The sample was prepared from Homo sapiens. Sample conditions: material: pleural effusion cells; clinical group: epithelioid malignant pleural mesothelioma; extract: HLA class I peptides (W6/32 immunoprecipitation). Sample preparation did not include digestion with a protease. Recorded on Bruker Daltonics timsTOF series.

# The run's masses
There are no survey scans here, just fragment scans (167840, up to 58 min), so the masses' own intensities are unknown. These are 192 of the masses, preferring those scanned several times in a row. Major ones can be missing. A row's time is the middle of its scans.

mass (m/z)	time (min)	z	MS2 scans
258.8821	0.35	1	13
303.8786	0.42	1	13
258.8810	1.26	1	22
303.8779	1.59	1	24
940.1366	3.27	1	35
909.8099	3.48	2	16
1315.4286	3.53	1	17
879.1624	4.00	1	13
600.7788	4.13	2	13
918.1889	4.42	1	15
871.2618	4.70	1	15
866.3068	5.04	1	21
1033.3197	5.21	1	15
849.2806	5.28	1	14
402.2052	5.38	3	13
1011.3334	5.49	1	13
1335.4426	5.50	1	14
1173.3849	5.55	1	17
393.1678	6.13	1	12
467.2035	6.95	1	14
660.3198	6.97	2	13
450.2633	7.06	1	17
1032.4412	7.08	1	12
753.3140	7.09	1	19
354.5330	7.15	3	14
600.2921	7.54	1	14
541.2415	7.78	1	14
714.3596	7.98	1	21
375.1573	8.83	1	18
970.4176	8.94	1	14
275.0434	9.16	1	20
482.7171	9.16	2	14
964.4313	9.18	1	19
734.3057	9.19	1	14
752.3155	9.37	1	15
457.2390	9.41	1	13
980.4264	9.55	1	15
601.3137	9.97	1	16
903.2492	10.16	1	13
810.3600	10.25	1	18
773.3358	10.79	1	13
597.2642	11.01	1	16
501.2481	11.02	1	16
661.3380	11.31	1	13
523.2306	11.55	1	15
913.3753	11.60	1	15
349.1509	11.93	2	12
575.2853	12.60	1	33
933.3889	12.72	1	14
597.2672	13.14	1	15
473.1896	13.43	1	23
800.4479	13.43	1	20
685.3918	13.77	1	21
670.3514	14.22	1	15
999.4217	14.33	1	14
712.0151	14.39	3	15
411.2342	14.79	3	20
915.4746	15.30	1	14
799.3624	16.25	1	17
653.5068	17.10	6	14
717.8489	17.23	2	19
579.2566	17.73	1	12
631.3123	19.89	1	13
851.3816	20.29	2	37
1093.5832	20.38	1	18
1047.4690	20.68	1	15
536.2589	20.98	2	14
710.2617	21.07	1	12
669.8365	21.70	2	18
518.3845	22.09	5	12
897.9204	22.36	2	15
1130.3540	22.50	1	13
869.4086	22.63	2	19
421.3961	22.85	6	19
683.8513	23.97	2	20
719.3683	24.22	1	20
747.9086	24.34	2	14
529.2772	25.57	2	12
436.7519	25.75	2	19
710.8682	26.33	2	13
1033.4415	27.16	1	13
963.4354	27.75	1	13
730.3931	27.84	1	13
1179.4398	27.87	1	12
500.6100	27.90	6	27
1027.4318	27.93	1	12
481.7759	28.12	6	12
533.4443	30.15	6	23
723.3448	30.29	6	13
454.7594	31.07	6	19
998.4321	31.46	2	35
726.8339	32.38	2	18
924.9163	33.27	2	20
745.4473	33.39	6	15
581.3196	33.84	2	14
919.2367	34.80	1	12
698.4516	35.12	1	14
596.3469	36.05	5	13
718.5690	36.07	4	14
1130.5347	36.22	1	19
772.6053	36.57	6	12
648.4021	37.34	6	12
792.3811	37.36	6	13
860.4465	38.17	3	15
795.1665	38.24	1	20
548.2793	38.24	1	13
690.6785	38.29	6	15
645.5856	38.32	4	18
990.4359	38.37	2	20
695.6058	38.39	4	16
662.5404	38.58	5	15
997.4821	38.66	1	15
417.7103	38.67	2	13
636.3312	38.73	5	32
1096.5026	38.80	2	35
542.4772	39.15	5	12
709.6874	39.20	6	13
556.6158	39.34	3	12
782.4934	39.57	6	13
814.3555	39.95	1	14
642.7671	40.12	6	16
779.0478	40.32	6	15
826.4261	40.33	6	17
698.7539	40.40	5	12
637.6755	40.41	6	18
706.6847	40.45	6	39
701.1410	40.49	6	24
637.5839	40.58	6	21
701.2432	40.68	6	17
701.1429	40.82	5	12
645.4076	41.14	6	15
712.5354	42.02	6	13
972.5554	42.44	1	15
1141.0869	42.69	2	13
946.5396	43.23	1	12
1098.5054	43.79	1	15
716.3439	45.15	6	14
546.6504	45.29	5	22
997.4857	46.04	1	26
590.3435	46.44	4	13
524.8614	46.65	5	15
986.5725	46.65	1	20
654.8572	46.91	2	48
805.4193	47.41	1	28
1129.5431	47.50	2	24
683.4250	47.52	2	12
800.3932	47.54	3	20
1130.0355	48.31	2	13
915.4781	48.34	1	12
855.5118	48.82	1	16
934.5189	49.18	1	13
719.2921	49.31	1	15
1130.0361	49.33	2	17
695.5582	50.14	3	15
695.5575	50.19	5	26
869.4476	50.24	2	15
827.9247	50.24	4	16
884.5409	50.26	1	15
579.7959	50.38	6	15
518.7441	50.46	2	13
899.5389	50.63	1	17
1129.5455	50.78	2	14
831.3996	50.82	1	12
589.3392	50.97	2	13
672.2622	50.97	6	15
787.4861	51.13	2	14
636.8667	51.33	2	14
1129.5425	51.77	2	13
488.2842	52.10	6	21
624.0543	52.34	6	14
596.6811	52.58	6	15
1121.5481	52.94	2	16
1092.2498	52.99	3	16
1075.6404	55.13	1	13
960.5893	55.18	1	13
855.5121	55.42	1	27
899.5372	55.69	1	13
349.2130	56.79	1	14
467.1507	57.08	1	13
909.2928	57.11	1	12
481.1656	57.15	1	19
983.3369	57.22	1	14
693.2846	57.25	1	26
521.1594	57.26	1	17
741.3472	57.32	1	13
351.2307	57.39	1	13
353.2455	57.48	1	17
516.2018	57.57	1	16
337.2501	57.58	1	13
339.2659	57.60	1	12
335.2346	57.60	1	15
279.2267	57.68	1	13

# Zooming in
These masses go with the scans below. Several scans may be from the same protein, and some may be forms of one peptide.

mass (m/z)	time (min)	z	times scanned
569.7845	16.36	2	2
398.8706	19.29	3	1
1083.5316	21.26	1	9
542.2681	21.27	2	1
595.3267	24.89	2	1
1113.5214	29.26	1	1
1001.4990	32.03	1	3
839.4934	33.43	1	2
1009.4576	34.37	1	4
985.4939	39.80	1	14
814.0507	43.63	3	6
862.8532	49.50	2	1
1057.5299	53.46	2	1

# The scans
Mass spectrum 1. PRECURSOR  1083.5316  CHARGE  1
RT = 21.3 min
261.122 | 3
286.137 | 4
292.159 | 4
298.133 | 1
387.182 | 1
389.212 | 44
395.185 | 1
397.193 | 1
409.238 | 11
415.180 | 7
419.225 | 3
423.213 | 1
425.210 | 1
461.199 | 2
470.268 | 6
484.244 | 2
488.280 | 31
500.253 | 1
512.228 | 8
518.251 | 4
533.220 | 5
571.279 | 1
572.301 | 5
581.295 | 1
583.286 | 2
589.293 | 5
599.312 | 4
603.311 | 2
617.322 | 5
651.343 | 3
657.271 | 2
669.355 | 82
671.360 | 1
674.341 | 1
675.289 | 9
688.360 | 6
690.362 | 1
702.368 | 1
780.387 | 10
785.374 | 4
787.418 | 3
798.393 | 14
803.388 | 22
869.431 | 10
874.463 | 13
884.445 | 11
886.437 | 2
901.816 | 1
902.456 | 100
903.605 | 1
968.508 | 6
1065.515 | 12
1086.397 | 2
Annotated peaks:
- y3+, 409.238
- y4+, 572.301
- y5+, 669.355
- y6+, 798.393
- y7+, 869.431
- y8+, 968.508
- b3+, 286.137
- b4+, 415.180
- b5+, 512.228
- b6+, 675.289
- b7+, 803.388
- b8+, 902.456
- y6-H2O+, 780.387
- b6-H2O+, 657.271
- b7-H2O+, 785.374
- b8-H2O+, 884.445
- a4+, 387.182
- a8+, 874.463
- p-H2O+, 1065.515
- int(PY), 261.122
- int(YK), 292.159
- int(AEP), 298.133
- int(PYK), 389.212
- int(AEPY), 461.199
- int(PYKV), 488.280
- int(EPYK), 518.251
Suggested sequence: DVAEPYKVY
Assignment confidence: confident, 99%
Protein: Interferon regulatory factor 9 (IRF9, Q00978)

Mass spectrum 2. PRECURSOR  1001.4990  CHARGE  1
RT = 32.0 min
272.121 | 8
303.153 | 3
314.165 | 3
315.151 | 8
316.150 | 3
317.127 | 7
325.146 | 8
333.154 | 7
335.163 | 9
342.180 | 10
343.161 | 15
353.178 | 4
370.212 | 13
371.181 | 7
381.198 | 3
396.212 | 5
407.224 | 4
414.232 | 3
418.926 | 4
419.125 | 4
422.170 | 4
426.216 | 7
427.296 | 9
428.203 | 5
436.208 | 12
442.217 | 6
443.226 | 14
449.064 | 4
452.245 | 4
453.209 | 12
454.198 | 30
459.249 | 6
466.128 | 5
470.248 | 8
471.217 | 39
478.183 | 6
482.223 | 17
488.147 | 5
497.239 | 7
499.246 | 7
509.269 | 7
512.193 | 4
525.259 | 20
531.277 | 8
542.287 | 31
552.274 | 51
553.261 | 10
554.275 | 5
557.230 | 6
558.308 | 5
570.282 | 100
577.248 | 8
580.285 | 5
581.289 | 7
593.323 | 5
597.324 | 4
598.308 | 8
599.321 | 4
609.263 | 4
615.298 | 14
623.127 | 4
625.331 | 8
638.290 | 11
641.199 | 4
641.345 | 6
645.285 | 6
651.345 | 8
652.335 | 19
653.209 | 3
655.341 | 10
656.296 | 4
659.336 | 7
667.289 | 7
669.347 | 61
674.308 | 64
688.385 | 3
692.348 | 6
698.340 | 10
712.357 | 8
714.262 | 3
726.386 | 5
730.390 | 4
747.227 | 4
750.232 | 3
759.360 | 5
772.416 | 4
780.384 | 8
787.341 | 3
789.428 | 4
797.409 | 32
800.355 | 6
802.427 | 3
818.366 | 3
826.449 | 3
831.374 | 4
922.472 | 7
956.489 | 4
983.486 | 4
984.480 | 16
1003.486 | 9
Annotated peaks:
- y2+, 333.154
- y4+, 531.277
- y5+, 659.336
- y6+, 730.390
- b3+, 272.121
- b4+, 343.161
- b5+, 471.217
- b6+, 570.282
- b7+, 669.347
- b8+, 797.409
- b4-H2O+, 325.146
- b5-H2O+, 453.209
- b5-NH3+, 454.198
- b6-H2O+, 552.274
- b6-NH3+, 553.261
- b7-H2O+, 651.345
- b7-NH3+, 652.335
- b8-NH3+, 780.384
- a5+, 443.226
- a6+, 542.287
- p-H2O+, 983.486
- p-NH3+, 984.480
- int(AAAQ), 342.180
Suggested sequence: EAAAQVVQW
Assignment confidence: confident, 99%
Protein: Elongation factor 1-gamma (EEF1G, P26641)

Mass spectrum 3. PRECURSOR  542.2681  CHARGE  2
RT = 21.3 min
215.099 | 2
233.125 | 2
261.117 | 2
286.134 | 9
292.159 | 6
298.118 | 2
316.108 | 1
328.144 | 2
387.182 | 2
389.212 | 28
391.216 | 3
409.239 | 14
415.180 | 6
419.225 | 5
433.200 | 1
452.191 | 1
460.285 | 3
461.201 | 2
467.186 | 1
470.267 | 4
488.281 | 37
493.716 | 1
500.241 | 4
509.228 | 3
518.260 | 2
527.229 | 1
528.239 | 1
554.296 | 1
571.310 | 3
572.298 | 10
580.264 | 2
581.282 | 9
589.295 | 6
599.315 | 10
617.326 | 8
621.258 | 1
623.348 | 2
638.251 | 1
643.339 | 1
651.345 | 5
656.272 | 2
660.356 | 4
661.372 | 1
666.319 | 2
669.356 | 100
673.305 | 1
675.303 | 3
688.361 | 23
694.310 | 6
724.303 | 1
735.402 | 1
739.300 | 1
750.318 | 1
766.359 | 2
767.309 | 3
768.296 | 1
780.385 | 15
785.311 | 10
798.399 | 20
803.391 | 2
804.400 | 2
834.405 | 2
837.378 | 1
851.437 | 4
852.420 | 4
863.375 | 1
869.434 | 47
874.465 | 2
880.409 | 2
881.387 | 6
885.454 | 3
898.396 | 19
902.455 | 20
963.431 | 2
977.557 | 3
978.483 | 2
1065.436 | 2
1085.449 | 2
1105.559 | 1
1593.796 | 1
Same neutral mass as scan 1, in a different charge state and at about the same time. The peaks in common include scan 1's b6+, b7+, b8+, y3+, y4+, y5+, y6+ and y7+.
Annotated peaks:
- y3+, 409.239
- y4+, 572.298
- y5+, 669.356
- y6+, 798.399
- y7+, 869.434
- b2+, 215.099
- b3+, 286.134
- b4+, 415.180
- b6+, 675.303
- b7+, 803.391
- b8+, 902.455
- y4-H2O+, 554.296
- y6-H2O+, 780.385
- y7-H2O+, 851.437
- y7-NH3+, 852.420
- a4+, 387.182
- a8+, 874.465
- int(PY-CO), 233.125
- int(PY), 261.117
- int(YK), 292.159
- int(PYK), 389.212
- int(AEPY), 461.201
- int(PYKV), 488.281
- int(EPYK), 518.260
Suggested sequence: DVAEPYKVY
Assignment confidence: confident, 99%
Protein: Interferon regulatory factor 9 (IRF9, Q00978)

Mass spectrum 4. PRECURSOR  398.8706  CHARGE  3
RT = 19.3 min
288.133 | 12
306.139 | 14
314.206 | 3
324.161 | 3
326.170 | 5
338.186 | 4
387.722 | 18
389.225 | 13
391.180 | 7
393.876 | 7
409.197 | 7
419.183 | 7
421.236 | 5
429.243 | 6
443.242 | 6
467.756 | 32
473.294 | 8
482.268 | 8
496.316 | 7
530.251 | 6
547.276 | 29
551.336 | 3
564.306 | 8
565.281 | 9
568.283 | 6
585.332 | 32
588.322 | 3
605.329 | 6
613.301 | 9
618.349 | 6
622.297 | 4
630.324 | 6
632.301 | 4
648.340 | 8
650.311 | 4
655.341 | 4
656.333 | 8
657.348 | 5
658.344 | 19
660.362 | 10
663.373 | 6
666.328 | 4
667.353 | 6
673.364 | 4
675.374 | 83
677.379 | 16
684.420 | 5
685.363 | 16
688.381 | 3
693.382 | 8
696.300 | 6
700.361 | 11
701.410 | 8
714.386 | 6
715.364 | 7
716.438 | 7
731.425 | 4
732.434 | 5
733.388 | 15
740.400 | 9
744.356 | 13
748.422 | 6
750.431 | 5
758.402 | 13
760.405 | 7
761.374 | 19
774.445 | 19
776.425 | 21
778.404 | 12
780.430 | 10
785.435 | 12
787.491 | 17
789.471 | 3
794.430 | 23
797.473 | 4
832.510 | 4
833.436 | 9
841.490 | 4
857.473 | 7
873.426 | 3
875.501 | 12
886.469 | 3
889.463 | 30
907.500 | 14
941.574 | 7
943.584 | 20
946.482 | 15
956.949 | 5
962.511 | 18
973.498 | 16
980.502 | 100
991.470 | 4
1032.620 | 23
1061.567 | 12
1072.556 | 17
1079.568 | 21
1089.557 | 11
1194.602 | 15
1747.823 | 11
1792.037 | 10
Annotated peaks:
- y2+, 306.139
- y4+, 565.281
- y5+, 696.300
- y7+, 980.502
- y8+, 1079.568
- b5+, 630.324
- b6+, 761.374
- b7+, 889.463
- y2-H2O+, 288.133
- y4-H2O+, 547.276
- y7-H2O+, 962.511
- y8-H2O+, 1061.567
- b3-NH3+, 326.170
- b4-NH3+, 482.268
- b5-NH3+, 613.301
- b6-NH3+, 744.356
- b8-NH3+, 973.498
- p+, 1194.602
- int(MMK), 391.180
- int(RMM), 419.183
Suggested sequence: DVKRMMKTW
Assignment confidence: confident, 98%
Protein: Leucyl-cystinyl aminopeptidase (LNPEP, Q9UIQ6)

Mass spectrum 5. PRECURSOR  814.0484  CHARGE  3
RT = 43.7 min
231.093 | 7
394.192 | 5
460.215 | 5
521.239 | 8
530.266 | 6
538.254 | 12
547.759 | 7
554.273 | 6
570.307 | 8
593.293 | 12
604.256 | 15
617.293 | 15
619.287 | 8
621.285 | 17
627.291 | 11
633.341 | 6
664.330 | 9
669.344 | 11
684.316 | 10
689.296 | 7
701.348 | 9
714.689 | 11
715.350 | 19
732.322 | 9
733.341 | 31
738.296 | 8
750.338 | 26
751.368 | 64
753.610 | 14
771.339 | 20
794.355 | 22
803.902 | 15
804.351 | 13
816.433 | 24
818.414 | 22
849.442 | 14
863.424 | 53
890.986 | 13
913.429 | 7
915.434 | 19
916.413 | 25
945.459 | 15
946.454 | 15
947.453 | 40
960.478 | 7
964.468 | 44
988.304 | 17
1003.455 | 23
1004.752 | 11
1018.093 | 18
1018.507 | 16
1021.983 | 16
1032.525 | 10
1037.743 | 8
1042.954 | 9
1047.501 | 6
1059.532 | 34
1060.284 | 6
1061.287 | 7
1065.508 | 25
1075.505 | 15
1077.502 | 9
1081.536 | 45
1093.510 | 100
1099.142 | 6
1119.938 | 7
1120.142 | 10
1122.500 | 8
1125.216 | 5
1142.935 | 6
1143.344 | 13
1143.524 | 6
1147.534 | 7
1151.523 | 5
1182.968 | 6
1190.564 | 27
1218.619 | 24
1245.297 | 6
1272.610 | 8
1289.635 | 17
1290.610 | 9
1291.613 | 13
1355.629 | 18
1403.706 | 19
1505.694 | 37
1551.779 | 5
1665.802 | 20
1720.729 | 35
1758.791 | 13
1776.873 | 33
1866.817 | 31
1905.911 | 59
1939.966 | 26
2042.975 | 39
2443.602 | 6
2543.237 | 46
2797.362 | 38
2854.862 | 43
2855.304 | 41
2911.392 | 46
Annotated peaks: none
Suggested sequence: unassigned

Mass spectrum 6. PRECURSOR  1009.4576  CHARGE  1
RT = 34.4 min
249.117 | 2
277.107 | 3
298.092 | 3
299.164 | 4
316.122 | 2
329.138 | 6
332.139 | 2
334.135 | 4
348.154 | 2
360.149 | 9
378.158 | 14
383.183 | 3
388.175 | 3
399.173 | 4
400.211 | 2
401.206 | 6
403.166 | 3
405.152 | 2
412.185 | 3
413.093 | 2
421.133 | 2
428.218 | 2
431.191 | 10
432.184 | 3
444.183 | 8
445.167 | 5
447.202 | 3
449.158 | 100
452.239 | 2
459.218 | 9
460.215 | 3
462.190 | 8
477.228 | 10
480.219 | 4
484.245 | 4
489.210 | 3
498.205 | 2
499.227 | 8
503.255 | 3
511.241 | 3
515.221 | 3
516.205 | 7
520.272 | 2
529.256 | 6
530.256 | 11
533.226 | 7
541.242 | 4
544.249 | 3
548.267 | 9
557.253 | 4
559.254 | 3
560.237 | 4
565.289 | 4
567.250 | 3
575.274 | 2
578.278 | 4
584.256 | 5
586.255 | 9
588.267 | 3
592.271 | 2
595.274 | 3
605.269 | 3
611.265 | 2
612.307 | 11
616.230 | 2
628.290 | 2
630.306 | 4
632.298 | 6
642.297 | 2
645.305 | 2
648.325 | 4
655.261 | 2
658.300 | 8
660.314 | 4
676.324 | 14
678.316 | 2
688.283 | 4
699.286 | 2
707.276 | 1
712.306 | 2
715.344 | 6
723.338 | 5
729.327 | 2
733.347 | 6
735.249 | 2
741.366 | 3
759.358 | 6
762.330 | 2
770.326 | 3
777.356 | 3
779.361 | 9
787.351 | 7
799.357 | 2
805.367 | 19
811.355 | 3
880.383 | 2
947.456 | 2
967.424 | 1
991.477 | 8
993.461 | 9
Annotated peaks:
- y2+, 334.135
- y3+, 462.190
- y4+, 533.226
- y5+, 632.298
- y6+, 733.347
- b3+, 378.158
- b4+, 477.228
- b5+, 548.267
- b6+, 676.324
- b7+, 805.367
- y2-H2O+, 316.122
- y3-H2O+, 444.183
- y4-H2O+, 515.221
- y4-NH3+, 516.205
- y6-H2O+, 715.344
- b4-H2O+, 459.218
- b5-H2O+, 530.256
- b6-H2O+, 658.300
- b7-H2O+, 787.351
- a2+, 249.117
- a5+, 520.272
- a6+, 648.325
- int(VAQ), 299.164
- int(AQE), 329.138
- int(TVAQ), 400.211
- b4-H2O+ 13C, 460.215
Suggested sequence: FETVAQEW
Assignment confidence: confident, 99%
Protein: Probable helicase senataxin (SETX, Q7Z333)

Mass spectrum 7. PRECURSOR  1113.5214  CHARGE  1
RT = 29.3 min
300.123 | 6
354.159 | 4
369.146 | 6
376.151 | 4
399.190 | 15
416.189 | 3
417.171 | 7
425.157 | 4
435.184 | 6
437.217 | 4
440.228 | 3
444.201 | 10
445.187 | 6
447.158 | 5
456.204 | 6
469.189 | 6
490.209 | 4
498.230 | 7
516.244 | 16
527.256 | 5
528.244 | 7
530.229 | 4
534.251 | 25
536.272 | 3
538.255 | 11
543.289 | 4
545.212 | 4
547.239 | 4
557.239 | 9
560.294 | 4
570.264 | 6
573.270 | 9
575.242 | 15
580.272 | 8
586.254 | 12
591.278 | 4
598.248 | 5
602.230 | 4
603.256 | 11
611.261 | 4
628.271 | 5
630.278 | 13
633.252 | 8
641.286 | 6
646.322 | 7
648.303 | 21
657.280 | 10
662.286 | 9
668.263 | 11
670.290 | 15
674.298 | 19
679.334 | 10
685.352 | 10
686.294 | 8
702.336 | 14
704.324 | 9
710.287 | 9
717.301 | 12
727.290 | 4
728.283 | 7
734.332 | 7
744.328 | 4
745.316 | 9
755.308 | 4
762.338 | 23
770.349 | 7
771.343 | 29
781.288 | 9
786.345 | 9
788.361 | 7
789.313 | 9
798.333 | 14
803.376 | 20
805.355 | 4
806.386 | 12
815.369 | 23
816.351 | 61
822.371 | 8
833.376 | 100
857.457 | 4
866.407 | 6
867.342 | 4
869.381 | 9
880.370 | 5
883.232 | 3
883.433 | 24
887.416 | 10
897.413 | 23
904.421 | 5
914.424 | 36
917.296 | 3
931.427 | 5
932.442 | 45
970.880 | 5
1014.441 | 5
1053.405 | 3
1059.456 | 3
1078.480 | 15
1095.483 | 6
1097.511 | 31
Annotated peaks:
- y5+, 580.272
- y6+, 679.334
- y8+, 883.433
- b4+, 435.184
- b5+, 534.251
- b6+, 648.303
- b7+, 762.338
- b8+, 833.376
- b9+, 932.442
- y8-NH3+, 866.407
- b5-H2O+, 516.244
- b6-H2O+, 630.278
- b7-H2O+, 744.328
- b7-NH3+, 745.316
- b8-H2O+, 815.369
- b8-NH3+, 816.351
- b9-H2O+, 914.424
- p-H2O+, 1095.483
- int(VNNA), 399.190
Suggested sequence: ETFGVNNAVY
Assignment confidence: confident, 99%
Protein: Eukaryotic translation initiation factor 3 subunit J (EIF3J, O75822)

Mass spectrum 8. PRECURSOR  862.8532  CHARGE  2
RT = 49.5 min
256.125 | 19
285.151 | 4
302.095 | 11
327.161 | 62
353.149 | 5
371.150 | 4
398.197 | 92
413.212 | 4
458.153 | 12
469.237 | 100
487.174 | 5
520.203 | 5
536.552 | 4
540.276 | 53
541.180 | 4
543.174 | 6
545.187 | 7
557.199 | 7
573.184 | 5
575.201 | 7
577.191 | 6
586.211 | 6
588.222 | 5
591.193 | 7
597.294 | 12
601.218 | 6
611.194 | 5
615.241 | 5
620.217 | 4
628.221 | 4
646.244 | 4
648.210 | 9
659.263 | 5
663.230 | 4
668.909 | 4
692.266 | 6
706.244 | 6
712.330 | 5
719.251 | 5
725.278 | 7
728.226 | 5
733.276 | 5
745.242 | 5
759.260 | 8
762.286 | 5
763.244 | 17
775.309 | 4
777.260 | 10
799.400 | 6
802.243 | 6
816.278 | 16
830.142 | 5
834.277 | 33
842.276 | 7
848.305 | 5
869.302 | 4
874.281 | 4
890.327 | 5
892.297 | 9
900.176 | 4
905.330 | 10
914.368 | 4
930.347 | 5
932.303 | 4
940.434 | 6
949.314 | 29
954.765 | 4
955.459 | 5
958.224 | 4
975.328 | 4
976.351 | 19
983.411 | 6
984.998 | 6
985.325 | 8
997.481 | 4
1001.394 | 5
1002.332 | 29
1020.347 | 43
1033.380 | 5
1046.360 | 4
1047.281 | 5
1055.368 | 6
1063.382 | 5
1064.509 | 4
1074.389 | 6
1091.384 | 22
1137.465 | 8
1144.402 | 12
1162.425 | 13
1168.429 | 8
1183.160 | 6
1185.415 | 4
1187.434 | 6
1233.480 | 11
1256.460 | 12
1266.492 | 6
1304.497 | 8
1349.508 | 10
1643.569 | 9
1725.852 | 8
Annotated peaks:
- y11+, 1185.415
- y12+, 1256.460
- b3+, 256.125
- b4+, 327.161
- b5+, 398.197
- b6+, 469.237
- b7+, 540.276
- b8+, 597.294
- b9+, 712.330
- b11+, 914.368
- b12+, 1001.394
- b13+, 1187.434
- y5-H2O+, 520.203
- b12-H2O+, 983.411
- int(AAAA), 285.151
- int(DAD), 302.095
Suggested sequence: (+42.01)-AAAAAAAGDSDSWDADAF
Assignment confidence: confident, 99%
Protein: Eukaryotic translation initiation factor 3 subunit J (EIF3J, O75822)

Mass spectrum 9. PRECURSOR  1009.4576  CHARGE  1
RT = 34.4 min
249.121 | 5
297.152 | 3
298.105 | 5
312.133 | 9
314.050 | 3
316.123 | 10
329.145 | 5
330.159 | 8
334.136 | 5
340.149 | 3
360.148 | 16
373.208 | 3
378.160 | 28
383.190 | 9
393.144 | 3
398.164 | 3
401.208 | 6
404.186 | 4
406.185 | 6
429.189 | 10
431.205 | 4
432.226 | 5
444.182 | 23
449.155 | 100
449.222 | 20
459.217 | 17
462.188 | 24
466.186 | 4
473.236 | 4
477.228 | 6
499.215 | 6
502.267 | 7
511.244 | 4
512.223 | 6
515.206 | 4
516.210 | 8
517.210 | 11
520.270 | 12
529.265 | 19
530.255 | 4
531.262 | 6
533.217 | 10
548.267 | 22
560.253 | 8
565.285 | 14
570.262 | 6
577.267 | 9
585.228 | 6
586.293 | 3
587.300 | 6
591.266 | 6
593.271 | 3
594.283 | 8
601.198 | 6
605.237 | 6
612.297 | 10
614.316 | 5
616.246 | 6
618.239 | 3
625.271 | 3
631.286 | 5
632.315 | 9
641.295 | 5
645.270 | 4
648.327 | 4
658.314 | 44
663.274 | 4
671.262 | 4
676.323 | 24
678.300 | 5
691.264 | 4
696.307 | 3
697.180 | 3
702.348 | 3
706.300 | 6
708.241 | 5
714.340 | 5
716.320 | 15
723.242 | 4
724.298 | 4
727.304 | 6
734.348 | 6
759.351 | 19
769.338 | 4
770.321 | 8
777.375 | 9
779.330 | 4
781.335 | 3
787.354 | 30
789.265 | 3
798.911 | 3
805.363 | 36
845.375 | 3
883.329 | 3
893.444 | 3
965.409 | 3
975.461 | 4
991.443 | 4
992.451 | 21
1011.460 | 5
Same precursor as scan 6 and at about the same time. Shared peaks include that scan's b3+, b4+, b5+, b6+, b7+, y2+, y3+ and y4+.
Annotated peaks:
- y2+, 334.136
- y3+, 462.188
- y4+, 533.217
- b3+, 378.160
- b4+, 477.228
- b5+, 548.267
- b6+, 676.323
- b7+, 805.363
- y2-H2O+, 316.123
- y3-H2O+, 444.182
- y4-H2O+, 515.206
- y4-NH3+, 516.210
- y6-NH3+, 716.320
- y7-NH3+, 845.375
- b4-H2O+, 459.217
- b5-H2O+, 530.255
- b6-H2O+, 658.314
- b7-H2O+, 787.354
- a2+, 249.121
- a5+, 520.270
- a6+, 648.327
- a7+, 777.375
- p-H2O+, 991.443
- int(AQE), 329.145
- int(ETV), 330.159
Suggested sequence: FETVAQEW
Assignment confidence: confident, 99%
Protein: Probable helicase senataxin (SETX, Q7Z333)

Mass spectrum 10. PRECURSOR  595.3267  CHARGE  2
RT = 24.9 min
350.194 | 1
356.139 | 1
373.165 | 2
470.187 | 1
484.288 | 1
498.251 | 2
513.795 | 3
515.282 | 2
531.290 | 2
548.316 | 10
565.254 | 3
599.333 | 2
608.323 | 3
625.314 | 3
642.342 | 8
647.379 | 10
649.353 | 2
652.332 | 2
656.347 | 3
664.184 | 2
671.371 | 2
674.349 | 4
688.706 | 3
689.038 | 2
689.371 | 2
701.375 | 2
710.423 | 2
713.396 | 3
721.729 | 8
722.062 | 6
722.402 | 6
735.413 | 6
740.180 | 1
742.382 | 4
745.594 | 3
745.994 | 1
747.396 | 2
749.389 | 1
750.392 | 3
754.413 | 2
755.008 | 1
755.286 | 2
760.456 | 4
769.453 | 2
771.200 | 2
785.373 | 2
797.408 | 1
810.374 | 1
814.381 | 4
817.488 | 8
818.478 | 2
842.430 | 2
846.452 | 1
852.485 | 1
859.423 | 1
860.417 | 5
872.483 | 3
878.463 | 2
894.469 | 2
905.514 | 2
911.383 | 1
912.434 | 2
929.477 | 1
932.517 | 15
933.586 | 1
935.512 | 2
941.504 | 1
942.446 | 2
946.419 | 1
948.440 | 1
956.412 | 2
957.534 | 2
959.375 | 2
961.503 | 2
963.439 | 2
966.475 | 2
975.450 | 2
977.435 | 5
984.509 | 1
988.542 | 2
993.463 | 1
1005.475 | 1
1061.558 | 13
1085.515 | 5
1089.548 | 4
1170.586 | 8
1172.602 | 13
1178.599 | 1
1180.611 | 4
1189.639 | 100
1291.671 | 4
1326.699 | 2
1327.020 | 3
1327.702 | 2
Annotated peaks:
- y4+, 548.316
- y5+, 647.379
- y6+, 760.456
- y7+, 817.488
- y8+, 932.517
- y9+, 1061.558
- y9++, 531.290
- b3+, 373.165
- b6+, 642.342
- b8+, 852.485
- b3-NH3+, 356.139
- b6-NH3+, 625.314
- p+, 1189.639
- y7+ 13C, 818.478
Suggested sequence: KEDGIVPLRY
Assignment confidence: confident, 99%
Protein: Thioredoxin-like protein 1 (TXNL1, O43396)

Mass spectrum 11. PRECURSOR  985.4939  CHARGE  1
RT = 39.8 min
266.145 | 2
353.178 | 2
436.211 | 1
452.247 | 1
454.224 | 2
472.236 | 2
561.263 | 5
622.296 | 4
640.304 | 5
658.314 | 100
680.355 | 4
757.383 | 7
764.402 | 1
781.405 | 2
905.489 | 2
Annotated peaks:
- y5+, 561.263
- y6+, 658.314
- y7+, 757.383
- b7+, 680.355
- b8+, 781.405
- y6-H2O+, 640.304
- int(PPA), 266.145
- int(PPAS), 353.178
- int(PPAST), 454.224
Suggested sequence: DIVPPASTW
Assignment confidence: confident, 99%
Protein: Elongation factor 1-gamma (EEF1G, P26641)

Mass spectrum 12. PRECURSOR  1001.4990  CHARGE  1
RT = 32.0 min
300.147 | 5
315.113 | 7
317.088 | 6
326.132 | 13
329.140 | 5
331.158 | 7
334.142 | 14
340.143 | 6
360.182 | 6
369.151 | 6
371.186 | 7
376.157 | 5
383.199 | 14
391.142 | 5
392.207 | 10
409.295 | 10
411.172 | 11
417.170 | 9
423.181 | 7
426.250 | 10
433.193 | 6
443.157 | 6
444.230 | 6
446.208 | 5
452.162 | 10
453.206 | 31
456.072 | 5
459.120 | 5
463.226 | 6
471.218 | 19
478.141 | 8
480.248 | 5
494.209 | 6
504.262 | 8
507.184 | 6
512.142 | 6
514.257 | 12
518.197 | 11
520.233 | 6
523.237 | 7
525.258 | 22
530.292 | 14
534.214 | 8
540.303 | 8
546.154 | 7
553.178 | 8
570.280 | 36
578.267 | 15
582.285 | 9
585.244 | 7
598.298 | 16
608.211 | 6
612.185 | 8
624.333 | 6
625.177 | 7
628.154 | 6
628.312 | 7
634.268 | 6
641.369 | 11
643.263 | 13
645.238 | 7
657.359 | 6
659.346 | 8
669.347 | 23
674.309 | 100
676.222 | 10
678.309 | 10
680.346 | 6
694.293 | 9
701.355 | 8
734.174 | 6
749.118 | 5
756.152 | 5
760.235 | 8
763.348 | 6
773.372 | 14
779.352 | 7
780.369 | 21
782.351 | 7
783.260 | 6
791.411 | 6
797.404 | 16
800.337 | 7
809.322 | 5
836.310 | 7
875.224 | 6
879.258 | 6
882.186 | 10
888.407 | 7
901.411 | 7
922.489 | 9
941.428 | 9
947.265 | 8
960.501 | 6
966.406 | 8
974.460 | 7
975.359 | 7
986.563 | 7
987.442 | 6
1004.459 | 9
The same precursor as scan 2 and at about the same time. The peaks in common include scan 2's b5+, b6+, b7+, b8+ and y5+.
Annotated peaks:
- y5+, 659.346
- b5+, 471.218
- b6+, 570.280
- b7+, 669.347
- b8+, 797.404
- y4-NH3+, 514.257
- b5-H2O+, 453.206
Suggested sequence: EAAAQVVQW
Assignment confidence: confident, 99%
Protein: Elongation factor 1-gamma (EEF1G, P26641)

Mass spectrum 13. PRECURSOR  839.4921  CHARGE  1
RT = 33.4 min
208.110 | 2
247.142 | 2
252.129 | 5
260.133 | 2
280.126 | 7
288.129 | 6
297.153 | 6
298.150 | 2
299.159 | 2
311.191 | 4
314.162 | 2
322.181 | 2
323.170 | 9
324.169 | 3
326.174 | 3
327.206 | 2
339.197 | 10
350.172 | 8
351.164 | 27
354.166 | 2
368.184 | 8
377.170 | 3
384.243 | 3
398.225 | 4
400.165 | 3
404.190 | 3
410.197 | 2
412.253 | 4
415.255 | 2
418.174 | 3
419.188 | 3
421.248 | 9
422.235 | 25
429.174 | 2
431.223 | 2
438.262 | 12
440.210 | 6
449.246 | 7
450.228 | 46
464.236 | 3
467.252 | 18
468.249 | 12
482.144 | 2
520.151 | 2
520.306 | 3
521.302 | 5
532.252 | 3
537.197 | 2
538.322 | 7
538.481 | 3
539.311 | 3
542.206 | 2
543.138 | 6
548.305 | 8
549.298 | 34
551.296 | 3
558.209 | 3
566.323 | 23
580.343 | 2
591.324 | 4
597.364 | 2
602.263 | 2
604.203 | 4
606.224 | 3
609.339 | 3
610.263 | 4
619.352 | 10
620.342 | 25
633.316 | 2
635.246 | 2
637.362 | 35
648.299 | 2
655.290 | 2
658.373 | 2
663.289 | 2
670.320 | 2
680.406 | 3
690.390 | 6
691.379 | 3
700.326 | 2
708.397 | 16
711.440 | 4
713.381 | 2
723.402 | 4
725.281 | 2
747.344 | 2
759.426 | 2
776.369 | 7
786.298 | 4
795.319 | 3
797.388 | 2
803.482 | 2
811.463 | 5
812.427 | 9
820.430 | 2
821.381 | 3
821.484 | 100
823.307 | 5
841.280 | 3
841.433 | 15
Annotated peaks:
- y8+, 711.440
- b3+, 297.153
- b4+, 368.184
- b5+, 467.252
- b6+, 566.323
- b7+, 637.362
- b8+, 708.397
- b4-NH3+, 351.164
- b5-H2O+, 449.246
- b5-NH3+, 450.228
- b6-H2O+, 548.305
- b6-NH3+, 549.298
- b7-H2O+, 619.352
- b7-NH3+, 620.342
- b8-H2O+, 690.390
- b8-NH3+, 691.379
- a6+, 538.322
- a8+, 680.406
- p-H2O+, 821.484
- int(PAAV), 339.197
- int(PAAVV), 438.262
- b5+ 13C, 468.249
Suggested sequence: QPAAVVAAL
Assignment confidence: confident, 99%
Protein: Probable helicase senataxin (SETX, Q7Z333)

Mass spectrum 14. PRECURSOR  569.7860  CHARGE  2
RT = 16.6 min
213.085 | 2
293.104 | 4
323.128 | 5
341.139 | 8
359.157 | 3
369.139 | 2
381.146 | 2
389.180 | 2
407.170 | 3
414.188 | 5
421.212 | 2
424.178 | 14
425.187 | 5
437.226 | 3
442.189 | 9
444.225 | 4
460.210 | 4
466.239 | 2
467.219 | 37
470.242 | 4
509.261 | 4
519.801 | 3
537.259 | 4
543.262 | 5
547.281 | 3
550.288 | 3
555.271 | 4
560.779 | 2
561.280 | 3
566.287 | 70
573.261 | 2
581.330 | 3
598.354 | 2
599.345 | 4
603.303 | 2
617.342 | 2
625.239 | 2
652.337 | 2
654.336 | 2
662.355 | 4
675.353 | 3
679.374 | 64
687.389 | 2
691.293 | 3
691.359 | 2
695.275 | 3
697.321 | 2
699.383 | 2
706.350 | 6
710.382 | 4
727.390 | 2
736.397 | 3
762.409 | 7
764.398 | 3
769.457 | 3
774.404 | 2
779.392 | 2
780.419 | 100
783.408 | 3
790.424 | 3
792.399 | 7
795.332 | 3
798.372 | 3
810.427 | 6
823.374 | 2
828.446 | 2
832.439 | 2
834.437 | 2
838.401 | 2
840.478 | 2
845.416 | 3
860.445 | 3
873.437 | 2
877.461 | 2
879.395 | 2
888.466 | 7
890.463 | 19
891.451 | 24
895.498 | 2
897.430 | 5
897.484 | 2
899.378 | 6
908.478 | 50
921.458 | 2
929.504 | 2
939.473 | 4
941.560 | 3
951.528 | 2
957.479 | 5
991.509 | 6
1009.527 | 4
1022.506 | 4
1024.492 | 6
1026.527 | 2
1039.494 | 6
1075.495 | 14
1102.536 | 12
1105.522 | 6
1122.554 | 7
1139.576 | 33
Annotated peaks:
- y3+, 467.219
- y4+, 566.287
- y5+, 679.374
- y6+, 780.419
- y7+, 908.478
- y8+, 1009.527
- b3+, 359.157
- b4+, 460.210
- b7+, 828.446
- b8+, 957.479
- y2-H2O+, 293.104
- y5-NH3+, 662.355
- y6-H2O+, 762.409
- y7-H2O+, 890.463
- y7-NH3+, 891.451
- y8-H2O+, 991.509
- b2-H2O+, 213.085
- b3-H2O+, 341.139
- b4-H2O+, 442.189
- b5-H2O+, 555.271
- b6-H2O+, 654.336
- b7-H2O+, 810.427
- b8-H2O+, 939.473
- b8-H2O++, 470.242
- a8+, 929.504
- p-H2O++, 560.779
- p-NH3++, 561.280
Suggested sequence: ETQTLVREY
Assignment confidence: confident, 99%
Protein: Elongation factor 1-gamma (EEF1G, P26641)

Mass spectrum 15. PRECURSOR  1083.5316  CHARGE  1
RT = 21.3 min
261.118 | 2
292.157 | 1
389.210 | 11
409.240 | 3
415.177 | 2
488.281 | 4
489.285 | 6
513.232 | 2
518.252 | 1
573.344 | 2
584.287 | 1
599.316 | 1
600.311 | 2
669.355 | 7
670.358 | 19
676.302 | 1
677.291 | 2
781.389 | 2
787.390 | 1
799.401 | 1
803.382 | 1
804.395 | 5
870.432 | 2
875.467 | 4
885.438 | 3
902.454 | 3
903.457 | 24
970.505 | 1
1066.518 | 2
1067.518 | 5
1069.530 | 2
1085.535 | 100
The same precursor as scan 1 and at about the same time. Recurring here: scan 1's b4+, b7+, b8+, y3+ and y5+.
Annotated peaks:
- y3+, 409.240
- y5+, 669.355
- b4+, 415.177
- b7+, 803.382
- b8+, 902.454
- b8-NH3+, 885.438
Suggested sequence: DVAEPYKVY
Assignment confidence: fairly confident, 90%
Protein: Interferon regulatory factor 9 (IRF9, Q00978)

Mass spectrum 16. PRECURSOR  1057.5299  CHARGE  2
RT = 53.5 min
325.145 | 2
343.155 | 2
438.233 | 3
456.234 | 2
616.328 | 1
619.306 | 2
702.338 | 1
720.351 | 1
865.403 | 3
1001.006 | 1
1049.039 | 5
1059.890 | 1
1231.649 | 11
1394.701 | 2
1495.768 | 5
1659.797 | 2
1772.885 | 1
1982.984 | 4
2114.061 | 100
Annotated peaks:
- y10+, 1231.649
- y10++, 616.328
- y11+, 1394.701
- y12+, 1495.768
- y17++, 1001.006
- b4+, 343.155
- b5+, 456.234
- b6+, 619.306
- b7+, 720.351
- b17+, 1982.984
- b4-H2O+, 325.145
- b5-H2O+, 438.233
- b7-H2O+, 702.338
- b8-H2O+, 865.403
- p-NH3++, 1049.039
- p+, 2114.061
Suggested sequence: (+42.01)-AAGTLYTYPENWRAFKAL
Assignment confidence: fairly confident, 90%
Protein: Elongation factor 1-gamma (EEF1G, P26641)

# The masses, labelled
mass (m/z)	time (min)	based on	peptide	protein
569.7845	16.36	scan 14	ETQTLVREY	EEF1G
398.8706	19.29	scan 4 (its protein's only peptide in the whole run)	DVKRMMKTW	LNPEP (rests on one peptide)
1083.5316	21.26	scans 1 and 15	DVAEPYKVY	IRF9
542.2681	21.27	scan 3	DVAEPYKVY	IRF9
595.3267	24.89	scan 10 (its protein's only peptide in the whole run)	KEDGIVPLRY	TXNL1 (rests on one peptide)
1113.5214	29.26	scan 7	ETFGVNNAVY	EIF3J
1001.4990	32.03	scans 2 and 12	EAAAQVVQW	EEF1G
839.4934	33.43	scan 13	QPAAVVAAL	SETX
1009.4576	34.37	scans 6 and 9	FETVAQEW	SETX
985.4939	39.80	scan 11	DIVPPASTW	EEF1G
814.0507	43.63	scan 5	unknown	-
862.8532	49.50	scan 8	(+42.01)-AAAAAAAGDSDSWDADAF	EIF3J
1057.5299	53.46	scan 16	(+42.01)-AAGTLYTYPENWRAFKAL	EEF1G

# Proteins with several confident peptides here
- Scans 2, 11, 12, 14 and 16: 4 peptides of Elongation factor 1-gamma (EEF1G, P26641). These scans cover residues 2-19, 90-98, 105-113 and 408-416 of its 437 residues.
- Scans 6, 9 and 13: 2 peptides of Probable helicase senataxin (SETX, Q7Z333). These scans cover residues 1756-1763 and 2589-2597 of its 2677 residues.
- Scans 7 and 8: 2 peptides of Eukaryotic translation initiation factor 3 subunit J (EIF3J, O75822). These scans cover residues 2-19 and 134-143 of its 258 residues.